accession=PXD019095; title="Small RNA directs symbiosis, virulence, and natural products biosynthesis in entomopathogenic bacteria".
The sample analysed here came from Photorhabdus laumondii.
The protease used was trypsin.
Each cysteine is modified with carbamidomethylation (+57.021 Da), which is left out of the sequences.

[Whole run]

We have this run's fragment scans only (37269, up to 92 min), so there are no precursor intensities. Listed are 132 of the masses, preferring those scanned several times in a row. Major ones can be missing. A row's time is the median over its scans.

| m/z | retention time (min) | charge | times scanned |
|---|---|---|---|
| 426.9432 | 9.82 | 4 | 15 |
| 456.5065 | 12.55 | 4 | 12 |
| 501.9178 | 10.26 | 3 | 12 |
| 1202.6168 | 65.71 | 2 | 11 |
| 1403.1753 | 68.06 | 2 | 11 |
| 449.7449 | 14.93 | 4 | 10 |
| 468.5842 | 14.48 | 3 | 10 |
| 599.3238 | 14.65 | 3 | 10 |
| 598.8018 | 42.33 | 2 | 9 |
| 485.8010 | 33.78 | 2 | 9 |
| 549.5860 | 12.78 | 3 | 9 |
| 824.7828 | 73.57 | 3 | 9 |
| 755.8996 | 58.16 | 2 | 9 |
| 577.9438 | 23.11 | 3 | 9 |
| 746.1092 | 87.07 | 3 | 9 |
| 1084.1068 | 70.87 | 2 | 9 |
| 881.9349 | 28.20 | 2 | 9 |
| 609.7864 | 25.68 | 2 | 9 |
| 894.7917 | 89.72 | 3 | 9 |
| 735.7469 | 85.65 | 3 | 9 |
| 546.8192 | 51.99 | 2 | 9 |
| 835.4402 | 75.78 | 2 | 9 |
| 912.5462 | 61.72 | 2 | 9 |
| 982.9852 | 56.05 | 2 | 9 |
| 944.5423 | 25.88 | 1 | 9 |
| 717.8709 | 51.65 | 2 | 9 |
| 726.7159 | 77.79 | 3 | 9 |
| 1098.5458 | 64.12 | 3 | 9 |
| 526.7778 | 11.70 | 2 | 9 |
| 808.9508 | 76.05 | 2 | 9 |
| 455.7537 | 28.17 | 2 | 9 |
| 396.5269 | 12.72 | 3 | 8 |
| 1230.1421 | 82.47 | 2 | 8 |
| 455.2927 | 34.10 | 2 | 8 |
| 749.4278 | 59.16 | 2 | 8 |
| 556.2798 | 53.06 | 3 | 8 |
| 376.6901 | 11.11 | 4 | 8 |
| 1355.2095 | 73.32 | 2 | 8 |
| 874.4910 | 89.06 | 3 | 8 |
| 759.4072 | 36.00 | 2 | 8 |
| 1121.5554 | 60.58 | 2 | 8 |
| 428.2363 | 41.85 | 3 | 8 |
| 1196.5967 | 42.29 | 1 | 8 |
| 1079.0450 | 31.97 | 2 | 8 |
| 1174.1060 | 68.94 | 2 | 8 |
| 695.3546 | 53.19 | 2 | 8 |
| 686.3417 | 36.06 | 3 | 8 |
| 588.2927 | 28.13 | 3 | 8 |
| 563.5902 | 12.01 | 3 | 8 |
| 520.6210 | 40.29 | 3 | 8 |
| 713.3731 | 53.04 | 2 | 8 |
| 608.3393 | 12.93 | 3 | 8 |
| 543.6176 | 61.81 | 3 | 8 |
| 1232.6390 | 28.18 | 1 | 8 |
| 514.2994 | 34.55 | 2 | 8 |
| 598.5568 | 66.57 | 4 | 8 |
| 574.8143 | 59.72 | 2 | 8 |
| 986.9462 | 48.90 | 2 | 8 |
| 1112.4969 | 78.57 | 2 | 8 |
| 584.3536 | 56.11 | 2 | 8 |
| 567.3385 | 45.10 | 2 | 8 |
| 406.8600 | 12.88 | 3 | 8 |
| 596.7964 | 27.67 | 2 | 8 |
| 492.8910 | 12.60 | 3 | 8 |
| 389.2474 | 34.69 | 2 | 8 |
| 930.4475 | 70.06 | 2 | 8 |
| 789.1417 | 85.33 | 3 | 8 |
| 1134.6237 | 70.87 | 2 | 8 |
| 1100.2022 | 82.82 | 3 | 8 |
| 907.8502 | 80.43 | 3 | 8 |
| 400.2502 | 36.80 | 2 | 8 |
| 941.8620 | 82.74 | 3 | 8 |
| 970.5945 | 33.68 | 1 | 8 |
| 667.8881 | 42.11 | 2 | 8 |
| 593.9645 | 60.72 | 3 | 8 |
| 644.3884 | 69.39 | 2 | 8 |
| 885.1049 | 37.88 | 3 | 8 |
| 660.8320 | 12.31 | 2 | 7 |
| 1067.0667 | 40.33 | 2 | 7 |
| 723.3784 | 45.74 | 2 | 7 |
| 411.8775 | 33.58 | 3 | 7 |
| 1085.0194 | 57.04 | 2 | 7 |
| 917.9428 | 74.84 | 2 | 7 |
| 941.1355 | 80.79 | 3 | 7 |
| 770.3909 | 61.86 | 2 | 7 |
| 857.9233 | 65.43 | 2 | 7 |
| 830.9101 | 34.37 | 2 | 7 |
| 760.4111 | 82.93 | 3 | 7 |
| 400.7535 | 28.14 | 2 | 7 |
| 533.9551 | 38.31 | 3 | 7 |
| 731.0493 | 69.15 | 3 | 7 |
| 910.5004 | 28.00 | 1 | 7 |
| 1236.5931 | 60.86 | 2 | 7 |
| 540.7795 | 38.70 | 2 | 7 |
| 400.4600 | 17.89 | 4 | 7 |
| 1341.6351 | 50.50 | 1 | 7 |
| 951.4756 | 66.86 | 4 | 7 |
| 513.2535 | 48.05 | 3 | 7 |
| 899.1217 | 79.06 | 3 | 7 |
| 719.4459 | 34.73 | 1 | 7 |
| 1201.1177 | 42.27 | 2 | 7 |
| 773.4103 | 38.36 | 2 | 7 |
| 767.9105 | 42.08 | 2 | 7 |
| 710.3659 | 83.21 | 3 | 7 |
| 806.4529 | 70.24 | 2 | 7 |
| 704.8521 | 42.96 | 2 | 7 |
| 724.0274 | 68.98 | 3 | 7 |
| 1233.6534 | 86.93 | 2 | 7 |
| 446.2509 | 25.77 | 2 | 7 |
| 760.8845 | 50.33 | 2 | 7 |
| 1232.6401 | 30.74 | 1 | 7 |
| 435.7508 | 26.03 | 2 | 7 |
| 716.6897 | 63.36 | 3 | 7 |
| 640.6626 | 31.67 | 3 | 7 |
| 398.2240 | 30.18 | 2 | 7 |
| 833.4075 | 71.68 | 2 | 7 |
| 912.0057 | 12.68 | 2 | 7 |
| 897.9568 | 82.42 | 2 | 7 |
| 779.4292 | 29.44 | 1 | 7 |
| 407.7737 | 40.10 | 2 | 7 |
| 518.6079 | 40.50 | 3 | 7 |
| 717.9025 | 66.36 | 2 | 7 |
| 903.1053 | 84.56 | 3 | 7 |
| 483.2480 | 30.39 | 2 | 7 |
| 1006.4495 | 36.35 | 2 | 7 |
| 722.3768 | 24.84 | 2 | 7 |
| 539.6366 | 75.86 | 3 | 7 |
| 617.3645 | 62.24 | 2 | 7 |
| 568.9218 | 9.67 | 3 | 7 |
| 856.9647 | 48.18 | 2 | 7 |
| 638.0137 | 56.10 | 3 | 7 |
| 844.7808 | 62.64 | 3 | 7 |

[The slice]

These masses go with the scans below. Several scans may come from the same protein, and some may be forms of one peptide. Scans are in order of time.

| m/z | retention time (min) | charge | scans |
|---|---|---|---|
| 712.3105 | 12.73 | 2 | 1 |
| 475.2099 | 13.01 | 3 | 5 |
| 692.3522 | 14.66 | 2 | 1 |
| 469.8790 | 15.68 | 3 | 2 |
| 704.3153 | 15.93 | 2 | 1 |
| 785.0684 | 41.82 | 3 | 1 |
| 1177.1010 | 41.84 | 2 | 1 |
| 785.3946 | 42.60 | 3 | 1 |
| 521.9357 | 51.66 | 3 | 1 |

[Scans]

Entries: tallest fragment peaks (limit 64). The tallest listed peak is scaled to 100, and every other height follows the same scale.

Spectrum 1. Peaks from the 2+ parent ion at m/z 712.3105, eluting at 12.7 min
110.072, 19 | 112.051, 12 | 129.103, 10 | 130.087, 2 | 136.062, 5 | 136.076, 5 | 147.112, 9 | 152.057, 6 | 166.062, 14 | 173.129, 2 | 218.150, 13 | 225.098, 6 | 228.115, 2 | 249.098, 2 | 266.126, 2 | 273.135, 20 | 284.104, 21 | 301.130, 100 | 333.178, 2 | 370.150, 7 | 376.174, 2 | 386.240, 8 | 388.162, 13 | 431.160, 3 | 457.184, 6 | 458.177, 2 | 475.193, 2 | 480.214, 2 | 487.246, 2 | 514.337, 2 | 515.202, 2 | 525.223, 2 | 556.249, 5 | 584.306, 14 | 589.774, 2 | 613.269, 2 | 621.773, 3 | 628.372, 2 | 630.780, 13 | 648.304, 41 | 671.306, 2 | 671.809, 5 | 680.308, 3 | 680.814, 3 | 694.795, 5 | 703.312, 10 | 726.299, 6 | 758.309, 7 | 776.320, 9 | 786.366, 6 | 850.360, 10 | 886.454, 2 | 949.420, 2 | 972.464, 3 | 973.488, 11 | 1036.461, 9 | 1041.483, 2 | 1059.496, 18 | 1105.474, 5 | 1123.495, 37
Suggested sequence: YHSSVSDPAM[Oxidation]DAK (high)
Fragment assignments: y(1) 147.112 | y(2) 218.150 | y(3) 333.178 | y(4) 480.214 | y(6) 648.304 | y(8) 850.360 | y(10) 1036.461 | y(11) 1123.495 | y(12)²⁺ 630.780 | b(2) 301.130 | b(3) 388.162 | b(4) 475.193 | b(7) 776.320 | y(1)-H2O 129.103 | y(1)-NH3 130.087 | y(5)-CH4SO 487.246 | y(6)-CH4SO 584.306 | y(8)-CH4SO 786.366 | y(10)-CH4SO 972.464 | y(11)-CH4SO 1059.496 | y(11)-H2O 1105.474 | y(12)-H2O²⁺ 621.773 | b(3)-H2O 370.150 | b(4)-H2O 457.184 | b(5)-H2O 556.249 | b(7)-H2O 758.309 | a(2) 273.135 | parent-CH4SO²⁺ 680.308 | parent-H2O²⁺ 703.312 | int. HS 225.098 | int. DPAM[Oxidation] 431.160 | H immonium 110.072 | Y immonium 136.076 | parent-CH4SO²⁺ M+1 680.814

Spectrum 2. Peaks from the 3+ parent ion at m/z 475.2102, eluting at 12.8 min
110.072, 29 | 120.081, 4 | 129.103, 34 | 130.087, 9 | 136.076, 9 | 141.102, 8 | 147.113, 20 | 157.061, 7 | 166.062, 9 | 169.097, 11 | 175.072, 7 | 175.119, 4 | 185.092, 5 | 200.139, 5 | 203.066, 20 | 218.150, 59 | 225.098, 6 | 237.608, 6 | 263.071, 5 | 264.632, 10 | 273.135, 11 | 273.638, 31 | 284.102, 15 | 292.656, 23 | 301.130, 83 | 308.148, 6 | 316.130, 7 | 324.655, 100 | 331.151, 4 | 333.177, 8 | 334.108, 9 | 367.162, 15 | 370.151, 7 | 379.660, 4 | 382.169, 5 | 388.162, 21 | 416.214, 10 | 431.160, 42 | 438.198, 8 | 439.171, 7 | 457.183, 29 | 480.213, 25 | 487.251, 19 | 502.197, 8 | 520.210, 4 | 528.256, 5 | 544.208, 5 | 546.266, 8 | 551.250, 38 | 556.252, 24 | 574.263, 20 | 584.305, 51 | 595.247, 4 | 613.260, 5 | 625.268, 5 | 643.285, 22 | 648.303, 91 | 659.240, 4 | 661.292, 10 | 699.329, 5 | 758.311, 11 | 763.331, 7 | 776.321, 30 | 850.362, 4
Same neutral mass as scan 1, at another charge and at about the same time. The peaks in common include that scan's b(3), b(7), y(1), y(2), y(3), y(4), y(6) and y(8).
Suggested sequence: YHSSVSDPAM[Oxidation]DAK (high)
Fragment assignments: y(1) 147.113 | y(2) 218.150 | y(3) 333.177 | y(4) 480.213 | y(5) 551.250 | y(6) 648.303 | y(6)²⁺ 324.655 | y(7) 763.331 | y(7)²⁺ 382.169 | y(8) 850.362 | b(2) 301.130 | b(3) 388.162 | b(5) 574.263 | b(6) 661.292 | b(6)²⁺ 331.151 | b(7) 776.321 | y(1)-H2O 129.103 | y(1)-NH3 130.087 | y(2)-H2O 200.139 | y(4)-CH4SO 416.214 | y(5)-CH4SO 487.251 | y(6)-CH4SO 584.305 | y(6)-CH4SO²⁺ 292.656 | y(7)-CH4SO 699.329 | b(3)-H2O 370.151 | b(4)-H2O 457.183 | b(5)-H2O 556.252 | b(6)-H2O 643.285 | b(7)-H2O 758.311 | b(7)-H2O²⁺ 379.660 | a(2) 273.135 | a(5) 546.266 | int. PA-CO 141.102 | int. SS-H2O 157.061 | int. PA 169.097 | int. SS 175.072 | int. SD 203.066 | int. HS 225.098 | int. M[Oxidation]D 263.071 | int. PAM[Oxidation] 316.130 | int. AM[Oxidation]D 334.108 | int. DPAM[Oxidation] 431.160 | int. PAM[Oxidation]DA 502.197 | H immonium 110.072 | Y immonium 136.076

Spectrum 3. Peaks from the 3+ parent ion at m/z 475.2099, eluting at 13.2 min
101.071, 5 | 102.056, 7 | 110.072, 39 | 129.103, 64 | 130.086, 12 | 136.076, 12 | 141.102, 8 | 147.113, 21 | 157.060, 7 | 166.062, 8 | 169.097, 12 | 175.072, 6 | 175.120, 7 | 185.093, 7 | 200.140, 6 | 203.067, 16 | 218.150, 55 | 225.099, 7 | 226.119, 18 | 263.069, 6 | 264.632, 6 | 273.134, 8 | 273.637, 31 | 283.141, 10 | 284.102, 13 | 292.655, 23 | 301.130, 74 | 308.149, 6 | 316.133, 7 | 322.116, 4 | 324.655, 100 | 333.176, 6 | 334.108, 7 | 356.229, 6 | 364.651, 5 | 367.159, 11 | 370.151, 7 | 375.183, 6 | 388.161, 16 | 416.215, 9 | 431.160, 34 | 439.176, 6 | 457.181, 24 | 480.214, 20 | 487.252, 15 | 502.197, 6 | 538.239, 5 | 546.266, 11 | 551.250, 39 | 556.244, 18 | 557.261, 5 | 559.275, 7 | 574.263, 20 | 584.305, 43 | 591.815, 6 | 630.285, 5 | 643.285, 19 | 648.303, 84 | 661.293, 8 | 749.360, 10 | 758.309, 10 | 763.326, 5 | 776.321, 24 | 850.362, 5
Same precursor as scan 2 and at about the same time. Recurring here: scan 2's y(2), y(3), y(4), y(5), y(6), y(6)²⁺, y(7) and y(8).
Suggested sequence: YHSSVSDPAM[Oxidation]DAK (high)
Fragment assignments: y(1) 147.113 | y(2) 218.150 | y(3) 333.176 | y(4) 480.214 | y(5) 551.250 | y(6) 648.303 | y(6)²⁺ 324.655 | y(7) 763.326 | y(8) 850.362 | b(2) 301.130 | b(3) 388.161 | b(5) 574.263 | b(6) 661.293 | b(7) 776.321 | y(1)-H2O 129.103 | y(1)-NH3 130.086 | y(2)-H2O 200.140 | y(4)-CH4SO 416.215 | y(5)-CH4SO 487.252 | y(6)-CH4SO 584.305 | y(6)-CH4SO²⁺ 292.655 | b(3)-H2O 370.151 | b(4)-H2O 457.181 | b(6)-H2O 643.285 | b(7)-H2O 758.309 | a(2) 273.134 | a(5) 546.266 | int. PA-CO 141.102 | int. SS-H2O 157.060 | int. PA 169.097 | int. SS 175.072 | int. SD 203.067 | int. HS 225.099 | int. M[Oxidation]D 263.069 | int. PAM[Oxidation] 316.133 | int. AM[Oxidation]D 334.108 | int. DPAM[Oxidation] 431.160 | int. PAM[Oxidation]DA 502.197 | H immonium 110.072 | Y immonium 136.076

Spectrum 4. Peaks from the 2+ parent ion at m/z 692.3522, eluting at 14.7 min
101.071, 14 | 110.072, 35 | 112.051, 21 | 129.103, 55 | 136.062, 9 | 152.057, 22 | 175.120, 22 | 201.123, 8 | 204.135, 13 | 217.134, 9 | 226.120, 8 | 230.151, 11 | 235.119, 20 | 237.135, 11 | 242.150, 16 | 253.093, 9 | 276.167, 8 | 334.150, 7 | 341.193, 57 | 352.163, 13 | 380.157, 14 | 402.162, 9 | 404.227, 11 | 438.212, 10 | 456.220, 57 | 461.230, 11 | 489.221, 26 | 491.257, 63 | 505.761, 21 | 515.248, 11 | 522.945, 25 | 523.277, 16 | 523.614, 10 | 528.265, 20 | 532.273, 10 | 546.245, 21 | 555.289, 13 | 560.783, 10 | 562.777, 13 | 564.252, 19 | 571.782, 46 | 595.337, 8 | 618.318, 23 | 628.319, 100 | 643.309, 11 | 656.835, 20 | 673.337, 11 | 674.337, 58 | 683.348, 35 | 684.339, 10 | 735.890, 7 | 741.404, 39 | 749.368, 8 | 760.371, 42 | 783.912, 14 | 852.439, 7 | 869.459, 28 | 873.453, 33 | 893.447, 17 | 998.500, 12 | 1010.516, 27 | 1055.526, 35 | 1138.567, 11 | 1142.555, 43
Suggested sequence: AGLSGEQLHSQTR (high)
Fragment assignments: y(1) 175.120 | y(2) 276.167 | y(3) 404.227 | y(4) 491.257 | y(5) 628.319 | y(6) 741.404 | y(7) 869.459 | y(8) 998.500 | y(9) 1055.526 | y(9)²⁺ 528.265 | y(10) 1142.555 | y(10)²⁺ 571.782 | y(12)²⁺ 656.835 | b(3) 242.150 | b(6) 515.248 | b(7) 643.309 | b(9) 893.447 | y(7)-NH3 852.439 | y(10)-H2O²⁺ 562.777 | a(2) 101.071 | parent-H2O²⁺ 683.348 | int. LS 201.123 | int. SGEQ 402.162 | H immonium 110.072

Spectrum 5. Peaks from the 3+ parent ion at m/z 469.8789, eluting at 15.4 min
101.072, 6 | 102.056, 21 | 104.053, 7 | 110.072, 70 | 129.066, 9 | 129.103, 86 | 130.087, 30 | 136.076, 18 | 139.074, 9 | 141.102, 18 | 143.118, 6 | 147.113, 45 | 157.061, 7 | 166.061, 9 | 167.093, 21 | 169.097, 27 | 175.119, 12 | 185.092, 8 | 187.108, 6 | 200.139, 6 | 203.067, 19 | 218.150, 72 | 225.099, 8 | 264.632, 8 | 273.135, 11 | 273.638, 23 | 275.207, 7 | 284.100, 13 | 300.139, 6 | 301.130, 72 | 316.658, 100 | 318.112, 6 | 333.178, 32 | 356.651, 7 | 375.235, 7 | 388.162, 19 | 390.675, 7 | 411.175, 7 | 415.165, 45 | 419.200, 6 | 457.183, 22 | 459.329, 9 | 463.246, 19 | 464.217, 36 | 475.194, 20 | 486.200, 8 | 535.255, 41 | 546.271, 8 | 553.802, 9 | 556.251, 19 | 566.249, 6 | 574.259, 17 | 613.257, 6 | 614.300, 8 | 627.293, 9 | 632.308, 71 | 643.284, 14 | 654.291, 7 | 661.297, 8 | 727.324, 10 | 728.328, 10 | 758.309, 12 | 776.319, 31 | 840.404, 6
Against scan 1, the neutral mass is about 15.99 Da lighter. The peaks in common include that scan's b(2), b(3), b(4), b(7), y(1), y(2) and y(3). Shifted by that mass: that scan's y(4) to 464.217, y(6) to 632.308.
Suggested sequence: YHSSVSDPAMDAK (high)
Fragment assignments: y(1) 147.113 | y(2) 218.150 | y(3) 333.178 | y(3)²⁺ 167.093 | y(4) 464.217 | y(5) 535.255 | y(6) 632.308 | y(6)²⁺ 316.658 | b(2) 301.130 | b(3) 388.162 | b(4) 475.194 | b(5) 574.259 | b(6) 661.297 | b(7) 776.319 | y(1)-H2O 129.103 | y(1)-NH3 130.087 | y(2)-H2O 200.139 | y(6)-H2O 614.300 | b(4)-H2O 457.183 | b(5)-H2O 556.251 | b(6)-H2O 643.284 | b(7)-H2O 758.309 | a(2) 273.135 | a(5) 546.271 | int. PA-CO 141.102 | int. PA 169.097 | int. SV 187.108 | int. SD 203.067 | int. HS 225.099 | int. PAM 300.139 | int. AMD 318.112 | int. DPAM 415.165 | int. PAMDA 486.200 | M immonium 104.053 | H immonium 110.072 | Y immonium 136.076

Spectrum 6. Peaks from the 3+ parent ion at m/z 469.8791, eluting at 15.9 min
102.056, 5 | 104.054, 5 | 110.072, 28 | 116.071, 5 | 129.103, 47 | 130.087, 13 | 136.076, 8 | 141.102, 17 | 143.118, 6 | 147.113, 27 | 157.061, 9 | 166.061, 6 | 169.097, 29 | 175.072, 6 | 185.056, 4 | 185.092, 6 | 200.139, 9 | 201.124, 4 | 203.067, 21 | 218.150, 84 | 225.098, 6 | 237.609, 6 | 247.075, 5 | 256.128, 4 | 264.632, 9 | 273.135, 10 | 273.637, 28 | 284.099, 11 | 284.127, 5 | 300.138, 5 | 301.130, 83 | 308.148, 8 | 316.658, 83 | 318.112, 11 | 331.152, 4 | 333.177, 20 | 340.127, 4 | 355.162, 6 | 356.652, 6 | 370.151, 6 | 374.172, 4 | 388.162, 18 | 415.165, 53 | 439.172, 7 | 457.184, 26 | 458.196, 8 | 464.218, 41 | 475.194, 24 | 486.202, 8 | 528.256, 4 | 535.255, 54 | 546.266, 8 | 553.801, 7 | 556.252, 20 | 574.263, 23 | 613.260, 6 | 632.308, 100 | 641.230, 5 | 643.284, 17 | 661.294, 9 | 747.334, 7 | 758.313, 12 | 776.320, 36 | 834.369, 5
The same precursor as scan 5. The peaks in common include scan 5's b(7), y(1), y(2), y(3), y(4), y(5), y(6) and y(6)²⁺.
Suggested sequence: YHSSVSDPAMDAK (high)
Fragment assignments: y(1) 147.113 | y(2) 218.150 | y(3) 333.177 | y(4) 464.218 | y(5) 535.255 | y(6) 632.308 | y(6)²⁺ 316.658 | y(7) 747.334 | y(7)²⁺ 374.172 | y(8) 834.369 | b(2) 301.130 | b(3) 388.162 | b(4) 475.194 | b(5) 574.263 | b(6) 661.294 | b(6)²⁺ 331.152 | b(7) 776.320 | y(1)-H2O 129.103 | y(1)-NH3 130.087 | y(2)-H2O 200.139 | y(2)-NH3 201.124 | b(3)-H2O 370.151 | b(4)-H2O 457.184 | b(5)-H2O 556.252 | b(6)-H2O 643.284 | b(7)-H2O 758.313 | a(2) 273.135 | a(5) 546.266 | int. PA-CO 141.102 | int. SS-H2O 157.061 | int. PA 169.097 | int. SS 175.072 | int. SD-H2O 185.056 | int. SD 203.067 | int. HS 225.098 | int. MD 247.075 | int. DPA 284.127 | int. PAM 300.138 | int. AMD 318.112 | int. DPAM 415.165 | int. PAMDA 486.202 | M immonium 104.054 | H immonium 110.072 | Y immonium 136.076

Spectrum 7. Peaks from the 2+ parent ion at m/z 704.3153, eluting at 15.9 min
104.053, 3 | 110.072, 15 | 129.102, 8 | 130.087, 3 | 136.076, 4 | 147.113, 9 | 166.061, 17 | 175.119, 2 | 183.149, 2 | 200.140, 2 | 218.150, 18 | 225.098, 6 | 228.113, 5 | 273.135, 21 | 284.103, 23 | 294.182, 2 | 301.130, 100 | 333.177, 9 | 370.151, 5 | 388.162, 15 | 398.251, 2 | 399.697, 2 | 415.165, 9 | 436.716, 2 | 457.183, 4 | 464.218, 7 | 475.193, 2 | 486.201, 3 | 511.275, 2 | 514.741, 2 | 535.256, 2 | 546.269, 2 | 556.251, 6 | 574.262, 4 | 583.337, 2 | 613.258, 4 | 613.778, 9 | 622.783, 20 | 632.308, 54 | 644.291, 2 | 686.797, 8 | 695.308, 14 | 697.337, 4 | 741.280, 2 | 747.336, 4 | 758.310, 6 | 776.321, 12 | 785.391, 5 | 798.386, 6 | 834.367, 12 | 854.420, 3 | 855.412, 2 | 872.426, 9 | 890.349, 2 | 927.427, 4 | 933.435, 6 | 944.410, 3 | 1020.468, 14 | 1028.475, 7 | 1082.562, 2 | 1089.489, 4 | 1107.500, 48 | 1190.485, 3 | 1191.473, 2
The same neutral mass as scan 6, at another charge and at about the same time. The peaks in common include scan 6's y(1), y(2), y(3), y(4), y(5), y(6), y(7) and y(8).
Suggested sequence: YHSSVSDPAMDAK (high)
Fragment assignments: y(1) 147.113 | y(2) 218.150 | y(3) 333.177 | y(4) 464.218 | y(5) 535.256 | y(6) 632.308 | y(7) 747.336 | y(8) 834.367 | y(9) 933.435 | y(10) 1020.468 | y(11) 1107.500 | y(12)²⁺ 622.783 | b(2) 301.130 | b(3) 388.162 | b(4) 475.193 | b(5) 574.262 | b(7) 776.321 | b(9) 944.410 | b(11) 1190.485 | y(1)-H2O 129.102 | y(1)-NH3 130.087 | y(2)-H2O 200.140 | y(11)-H2O 1089.489 | y(12)-H2O²⁺ 613.778 | b(3)-H2O 370.151 | b(4)-H2O 457.183 | b(5)-H2O 556.251 | b(7)-H2O 758.310 | a(2) 273.135 | a(5) 546.269 | parent-H2O²⁺ 695.308 | int. HS 225.098 | int. DPAM 415.165 | int. PAMDA 486.201 | M immonium 104.053 | H immonium 110.072 | Y immonium 136.076 | b(11) M+1 1191.473

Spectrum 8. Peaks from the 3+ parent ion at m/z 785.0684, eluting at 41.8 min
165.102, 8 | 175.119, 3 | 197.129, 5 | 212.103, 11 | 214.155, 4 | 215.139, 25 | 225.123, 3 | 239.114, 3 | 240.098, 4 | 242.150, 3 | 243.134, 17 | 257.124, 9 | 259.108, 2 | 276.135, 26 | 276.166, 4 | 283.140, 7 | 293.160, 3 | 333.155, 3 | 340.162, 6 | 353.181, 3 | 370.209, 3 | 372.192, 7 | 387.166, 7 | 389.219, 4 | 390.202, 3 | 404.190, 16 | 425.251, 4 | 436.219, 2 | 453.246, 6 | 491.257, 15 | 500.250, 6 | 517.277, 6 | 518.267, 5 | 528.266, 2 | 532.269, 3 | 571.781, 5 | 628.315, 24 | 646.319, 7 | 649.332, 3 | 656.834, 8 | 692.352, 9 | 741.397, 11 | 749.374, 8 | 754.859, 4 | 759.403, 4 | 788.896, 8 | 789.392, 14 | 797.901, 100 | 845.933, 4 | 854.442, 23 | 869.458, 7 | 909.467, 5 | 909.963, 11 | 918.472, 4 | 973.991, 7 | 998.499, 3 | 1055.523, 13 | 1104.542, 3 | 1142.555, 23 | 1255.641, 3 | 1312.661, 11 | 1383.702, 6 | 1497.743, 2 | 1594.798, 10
Relative to scan 4, the neutral mass is about 969.49 Da heavier. Shared peaks include scan 4's y(6), y(7), y(8), y(9), y(9)²⁺, y(10), y(10)²⁺ and y(12)²⁺.
Suggested sequence: EIFQQLPNAGLSGEQLHSQTR (high)
Fragment assignments: y(1) 175.119 | y(2) 276.166 | y(4) 491.257 | y(5) 628.315 | y(6) 741.397 | y(7) 869.458 | y(8) 998.499 | y(9) 1055.523 | y(9)²⁺ 528.266 | y(10) 1142.555 | y(10)²⁺ 571.781 | y(11) 1255.641 | y(12) 1312.661 | y(12)²⁺ 656.834 | y(13) 1383.702 | y(13)²⁺ 692.352 | y(14) 1497.743 | y(14)²⁺ 749.374 | y(15) 1594.798 | y(15)²⁺ 797.901 | y(16)²⁺ 854.442 | y(17)²⁺ 918.472 | b(2) 243.134 | b(3) 390.202 | b(4) 518.267 | b(5) 646.319 | b(6) 759.403 | y(15)-H2O²⁺ 788.896 | y(15)-NH3²⁺ 789.392 | y(16)-NH3²⁺ 845.933 | y(17)-H2O²⁺ 909.467 | y(17)-NH3²⁺ 909.963 | y(18)-NH3²⁺ 973.991 | b(2)-H2O 225.123 | b(3)-H2O 372.192 | b(4)-H2O 500.250 | a(2) 215.139 | int. PN 212.103 | int. QL-CO 214.155 | int. QL 242.150 | int. QQ 257.124 | int. FQ 276.135 | int. PNA 283.140 | int. PNAG 340.162 | int. QQL 370.209 | int. IFQ 389.219 | int. FQQ 404.190 | int. QLPN 453.246 | int. IFQQ 517.277

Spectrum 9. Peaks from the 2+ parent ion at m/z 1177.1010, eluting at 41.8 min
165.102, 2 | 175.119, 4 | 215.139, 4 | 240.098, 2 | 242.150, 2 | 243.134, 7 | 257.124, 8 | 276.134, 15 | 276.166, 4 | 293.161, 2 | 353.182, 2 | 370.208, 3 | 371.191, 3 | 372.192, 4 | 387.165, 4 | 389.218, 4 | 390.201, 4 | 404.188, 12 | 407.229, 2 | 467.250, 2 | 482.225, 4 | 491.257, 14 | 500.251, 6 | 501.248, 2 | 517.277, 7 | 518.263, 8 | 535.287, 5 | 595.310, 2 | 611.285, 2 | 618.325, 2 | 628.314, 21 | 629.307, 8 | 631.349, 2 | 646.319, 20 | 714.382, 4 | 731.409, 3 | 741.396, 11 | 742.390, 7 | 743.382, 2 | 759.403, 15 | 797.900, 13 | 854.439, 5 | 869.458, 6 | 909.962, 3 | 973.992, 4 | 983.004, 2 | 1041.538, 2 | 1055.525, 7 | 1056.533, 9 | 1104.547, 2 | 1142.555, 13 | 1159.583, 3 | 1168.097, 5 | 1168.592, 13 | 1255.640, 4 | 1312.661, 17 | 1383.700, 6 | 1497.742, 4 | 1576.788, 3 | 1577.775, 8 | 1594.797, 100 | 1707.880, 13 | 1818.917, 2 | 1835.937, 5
Same neutral mass as scan 8, at another charge and at about the same time. Shared peaks include that scan's y(10), y(11), y(12), y(13), y(14), y(15), y(15)²⁺ and y(16)²⁺.
Suggested sequence: EIFQQLPNAGLSGEQLHSQTR (high)
Fragment assignments: y(1) 175.119 | y(2) 276.166 | y(4) 491.257 | y(5) 628.314 | y(6) 741.396 | y(7) 869.458 | y(9) 1055.525 | y(10) 1142.555 | y(11) 1255.640 | y(12) 1312.661 | y(13) 1383.700 | y(14) 1497.742 | y(15) 1594.797 | y(15)²⁺ 797.900 | y(16) 1707.880 | y(16)²⁺ 854.439 | y(17) 1835.937 | b(2) 243.134 | b(3) 390.201 | b(4) 518.263 | b(5) 646.319 | b(6) 759.403 | b(9) 1041.538 | y(5)-NH3 611.285 | y(15)-H2O 1576.788 | y(15)-NH3 1577.775 | y(17)-NH3 1818.917 | y(17)-NH3²⁺ 909.962 | y(18)-NH3²⁺ 973.992 | b(3)-H2O 372.192 | b(4)-H2O 500.251 | a(2) 215.139 | a(5) 618.325 | a(6) 731.409 | parent-H2O²⁺ 1168.097 | parent-NH3²⁺ 1168.592 | int. QL 242.150 | int. QQ 257.124 | int. FQ 276.134 | int. EQL-H2O 353.182 | int. QQL 370.208 | int. EQL 371.191 | int. IFQ 389.218 | int. FQQ 404.188 | int. IFQQ 517.277 | b(4)-H2O M+1 501.248 | y(5) M+1 629.307 | y(6) M+1 742.390 | y(6) M+2 743.382 | y(9) M+1 1056.533

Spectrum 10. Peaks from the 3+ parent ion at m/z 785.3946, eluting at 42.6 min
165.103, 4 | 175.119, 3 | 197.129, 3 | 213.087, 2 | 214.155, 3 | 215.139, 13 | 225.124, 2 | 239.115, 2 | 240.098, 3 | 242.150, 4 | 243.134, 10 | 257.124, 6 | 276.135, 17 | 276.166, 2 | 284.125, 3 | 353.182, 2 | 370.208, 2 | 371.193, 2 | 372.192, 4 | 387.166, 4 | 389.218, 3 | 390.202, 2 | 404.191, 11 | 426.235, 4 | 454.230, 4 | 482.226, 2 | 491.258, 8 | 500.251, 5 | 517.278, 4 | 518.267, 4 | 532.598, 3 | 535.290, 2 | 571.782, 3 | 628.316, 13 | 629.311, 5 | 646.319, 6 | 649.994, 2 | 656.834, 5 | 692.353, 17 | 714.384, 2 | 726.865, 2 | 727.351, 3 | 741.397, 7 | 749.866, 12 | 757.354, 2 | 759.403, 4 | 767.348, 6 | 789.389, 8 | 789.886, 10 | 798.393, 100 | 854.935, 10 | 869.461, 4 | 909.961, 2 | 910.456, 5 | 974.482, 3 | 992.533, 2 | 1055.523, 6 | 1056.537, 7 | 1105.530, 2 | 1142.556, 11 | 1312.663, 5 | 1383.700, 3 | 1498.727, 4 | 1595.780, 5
Against scan 9, this peptide measures about 0.97 Da heavier. Recurring here: that scan's y(4), y(5), y(6), y(7), y(9), y(10), y(12) and y(13). Shifted by that mass, divided by the ion's charge: that scan's y(14) to 1498.727, y(15) to 1595.780, y(15)²⁺ to 798.393, y(16)²⁺ to 854.935.
Suggested sequence: EIFQQLPN[Deamidated]AGLSGEQLHSQTR (high)
Fragment assignments: y(1) 175.119 | y(2) 276.166 | y(4) 491.258 | y(5) 628.316 | y(6) 741.397 | y(7) 869.461 | y(9) 1055.523 | y(10) 1142.556 | y(10)²⁺ 571.782 | y(12) 1312.663 | y(12)²⁺ 656.834 | y(13) 1383.700 | y(13)²⁺ 692.353 | y(14) 1498.727 | y(14)²⁺ 749.866 | y(15) 1595.780 | y(15)²⁺ 798.393 | y(16)²⁺ 854.935 | y(19)²⁺ 1056.537 | b(2) 243.134 | b(3) 390.202 | b(4) 518.267 | b(5) 646.319 | b(6) 759.403 | y(15)-H2O²⁺ 789.389 | y(15)-NH3²⁺ 789.886 | y(17)-H2O²⁺ 909.961 | y(17)-NH3²⁺ 910.456 | y(18)-NH3²⁺ 974.482 | b(2)-H2O 225.124 | b(3)-H2O 372.192 | b(4)-H2O 500.251 | a(2) 215.139 | int. PN[Deamidated] 213.087 | int. QL-CO 214.155 | int. QL 242.150 | int. QQ 257.124 | int. FQ 276.135 | int. PN[Deamidated]A 284.125 | int. EQL-H2O 353.182 | int. QQL 370.208 | int. EQL 371.193 | int. IFQ 389.218 | int. FQQ 404.191 | int. QLPN[Deamidated] 454.230 | int. IFQQ 517.278 | y(5) M+1 629.311

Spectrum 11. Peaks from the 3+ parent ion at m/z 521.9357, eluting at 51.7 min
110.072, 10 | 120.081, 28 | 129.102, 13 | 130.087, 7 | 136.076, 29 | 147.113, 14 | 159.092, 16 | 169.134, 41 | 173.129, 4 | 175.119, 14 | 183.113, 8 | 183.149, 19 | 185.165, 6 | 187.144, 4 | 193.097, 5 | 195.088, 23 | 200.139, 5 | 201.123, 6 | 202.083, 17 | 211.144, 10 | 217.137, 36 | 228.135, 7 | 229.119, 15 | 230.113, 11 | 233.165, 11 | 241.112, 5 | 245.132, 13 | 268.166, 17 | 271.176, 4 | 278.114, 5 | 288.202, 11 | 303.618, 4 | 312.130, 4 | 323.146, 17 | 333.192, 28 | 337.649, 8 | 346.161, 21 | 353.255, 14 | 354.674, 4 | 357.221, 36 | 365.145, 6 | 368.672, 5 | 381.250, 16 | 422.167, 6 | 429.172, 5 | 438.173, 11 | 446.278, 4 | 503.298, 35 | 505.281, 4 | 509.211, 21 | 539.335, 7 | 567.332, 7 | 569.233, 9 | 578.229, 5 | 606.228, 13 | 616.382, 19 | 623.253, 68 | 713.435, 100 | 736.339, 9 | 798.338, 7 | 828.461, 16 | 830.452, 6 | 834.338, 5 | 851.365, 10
Suggested sequence: GHQN[Deamidated]ANLDPLGLWK (fairly high)
Fragment assignments: y(1) 147.113 | y(2) 333.192 | y(3) 446.278 | y(4) 503.298 | y(5) 616.382 | y(6) 713.435 | y(6)²⁺ 357.221 | y(7) 828.461 | b(2) 195.088 | b(3) 323.146 | b(4) 438.173 | b(5) 509.211 | b(6) 623.253 | b(6)²⁺ 312.130 | b(7) 736.339 | b(7)²⁺ 368.672 | b(8) 851.365 | y(1)-H2O 129.102 | y(1)-NH3 130.087 | b(6)-NH3 606.228 | b(6)-NH3²⁺ 303.618 | b(8)-NH3 834.338 | int. PL-CO 183.149 | int. NL-CO 200.139 | int. LD-CO 201.123 | int. PL 211.144 | int. NL 228.135 | int. LD 229.119 | int. PLG 268.166 | int. PLGL 381.250 | int. QN[Deamidated]AN 429.172 | int. PLGLW 567.332 | H immonium 110.072 | W immonium 159.092

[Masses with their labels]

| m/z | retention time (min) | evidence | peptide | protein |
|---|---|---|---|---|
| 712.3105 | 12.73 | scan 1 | YHSSVSDPAM[Oxidation]DAK | sucA |
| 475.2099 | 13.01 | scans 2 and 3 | YHSSVSDPAM[Oxidation]DAK | sucA |
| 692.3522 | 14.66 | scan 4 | AGLSGEQLHSQTR | sucA |
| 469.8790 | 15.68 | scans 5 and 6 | YHSSVSDPAMDAK | sucA |
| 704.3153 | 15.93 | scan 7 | YHSSVSDPAMDAK | sucA |
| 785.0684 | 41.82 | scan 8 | EIFQQLPNAGLSGEQLHSQTR | sucA |
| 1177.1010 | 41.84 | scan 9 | EIFQQLPNAGLSGEQLHSQTR | sucA |
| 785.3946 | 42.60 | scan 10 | EIFQQLPN[Deamidated]AGLSGEQLHSQTR | sucA |
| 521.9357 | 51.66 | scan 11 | GHQN[Deamidated]ANLDPLGLWK | sucA |

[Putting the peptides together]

- Scans 1, 2, 3, 4, 5, 6, 7, 8, 9, 10 and 11: 4 peptides of 2-oxoglutarate dehydrogenase E1 component (sucA, A0A6L9JM94). These scans cover residues 43-63, 76-88 and 103-116 of its 935 residues.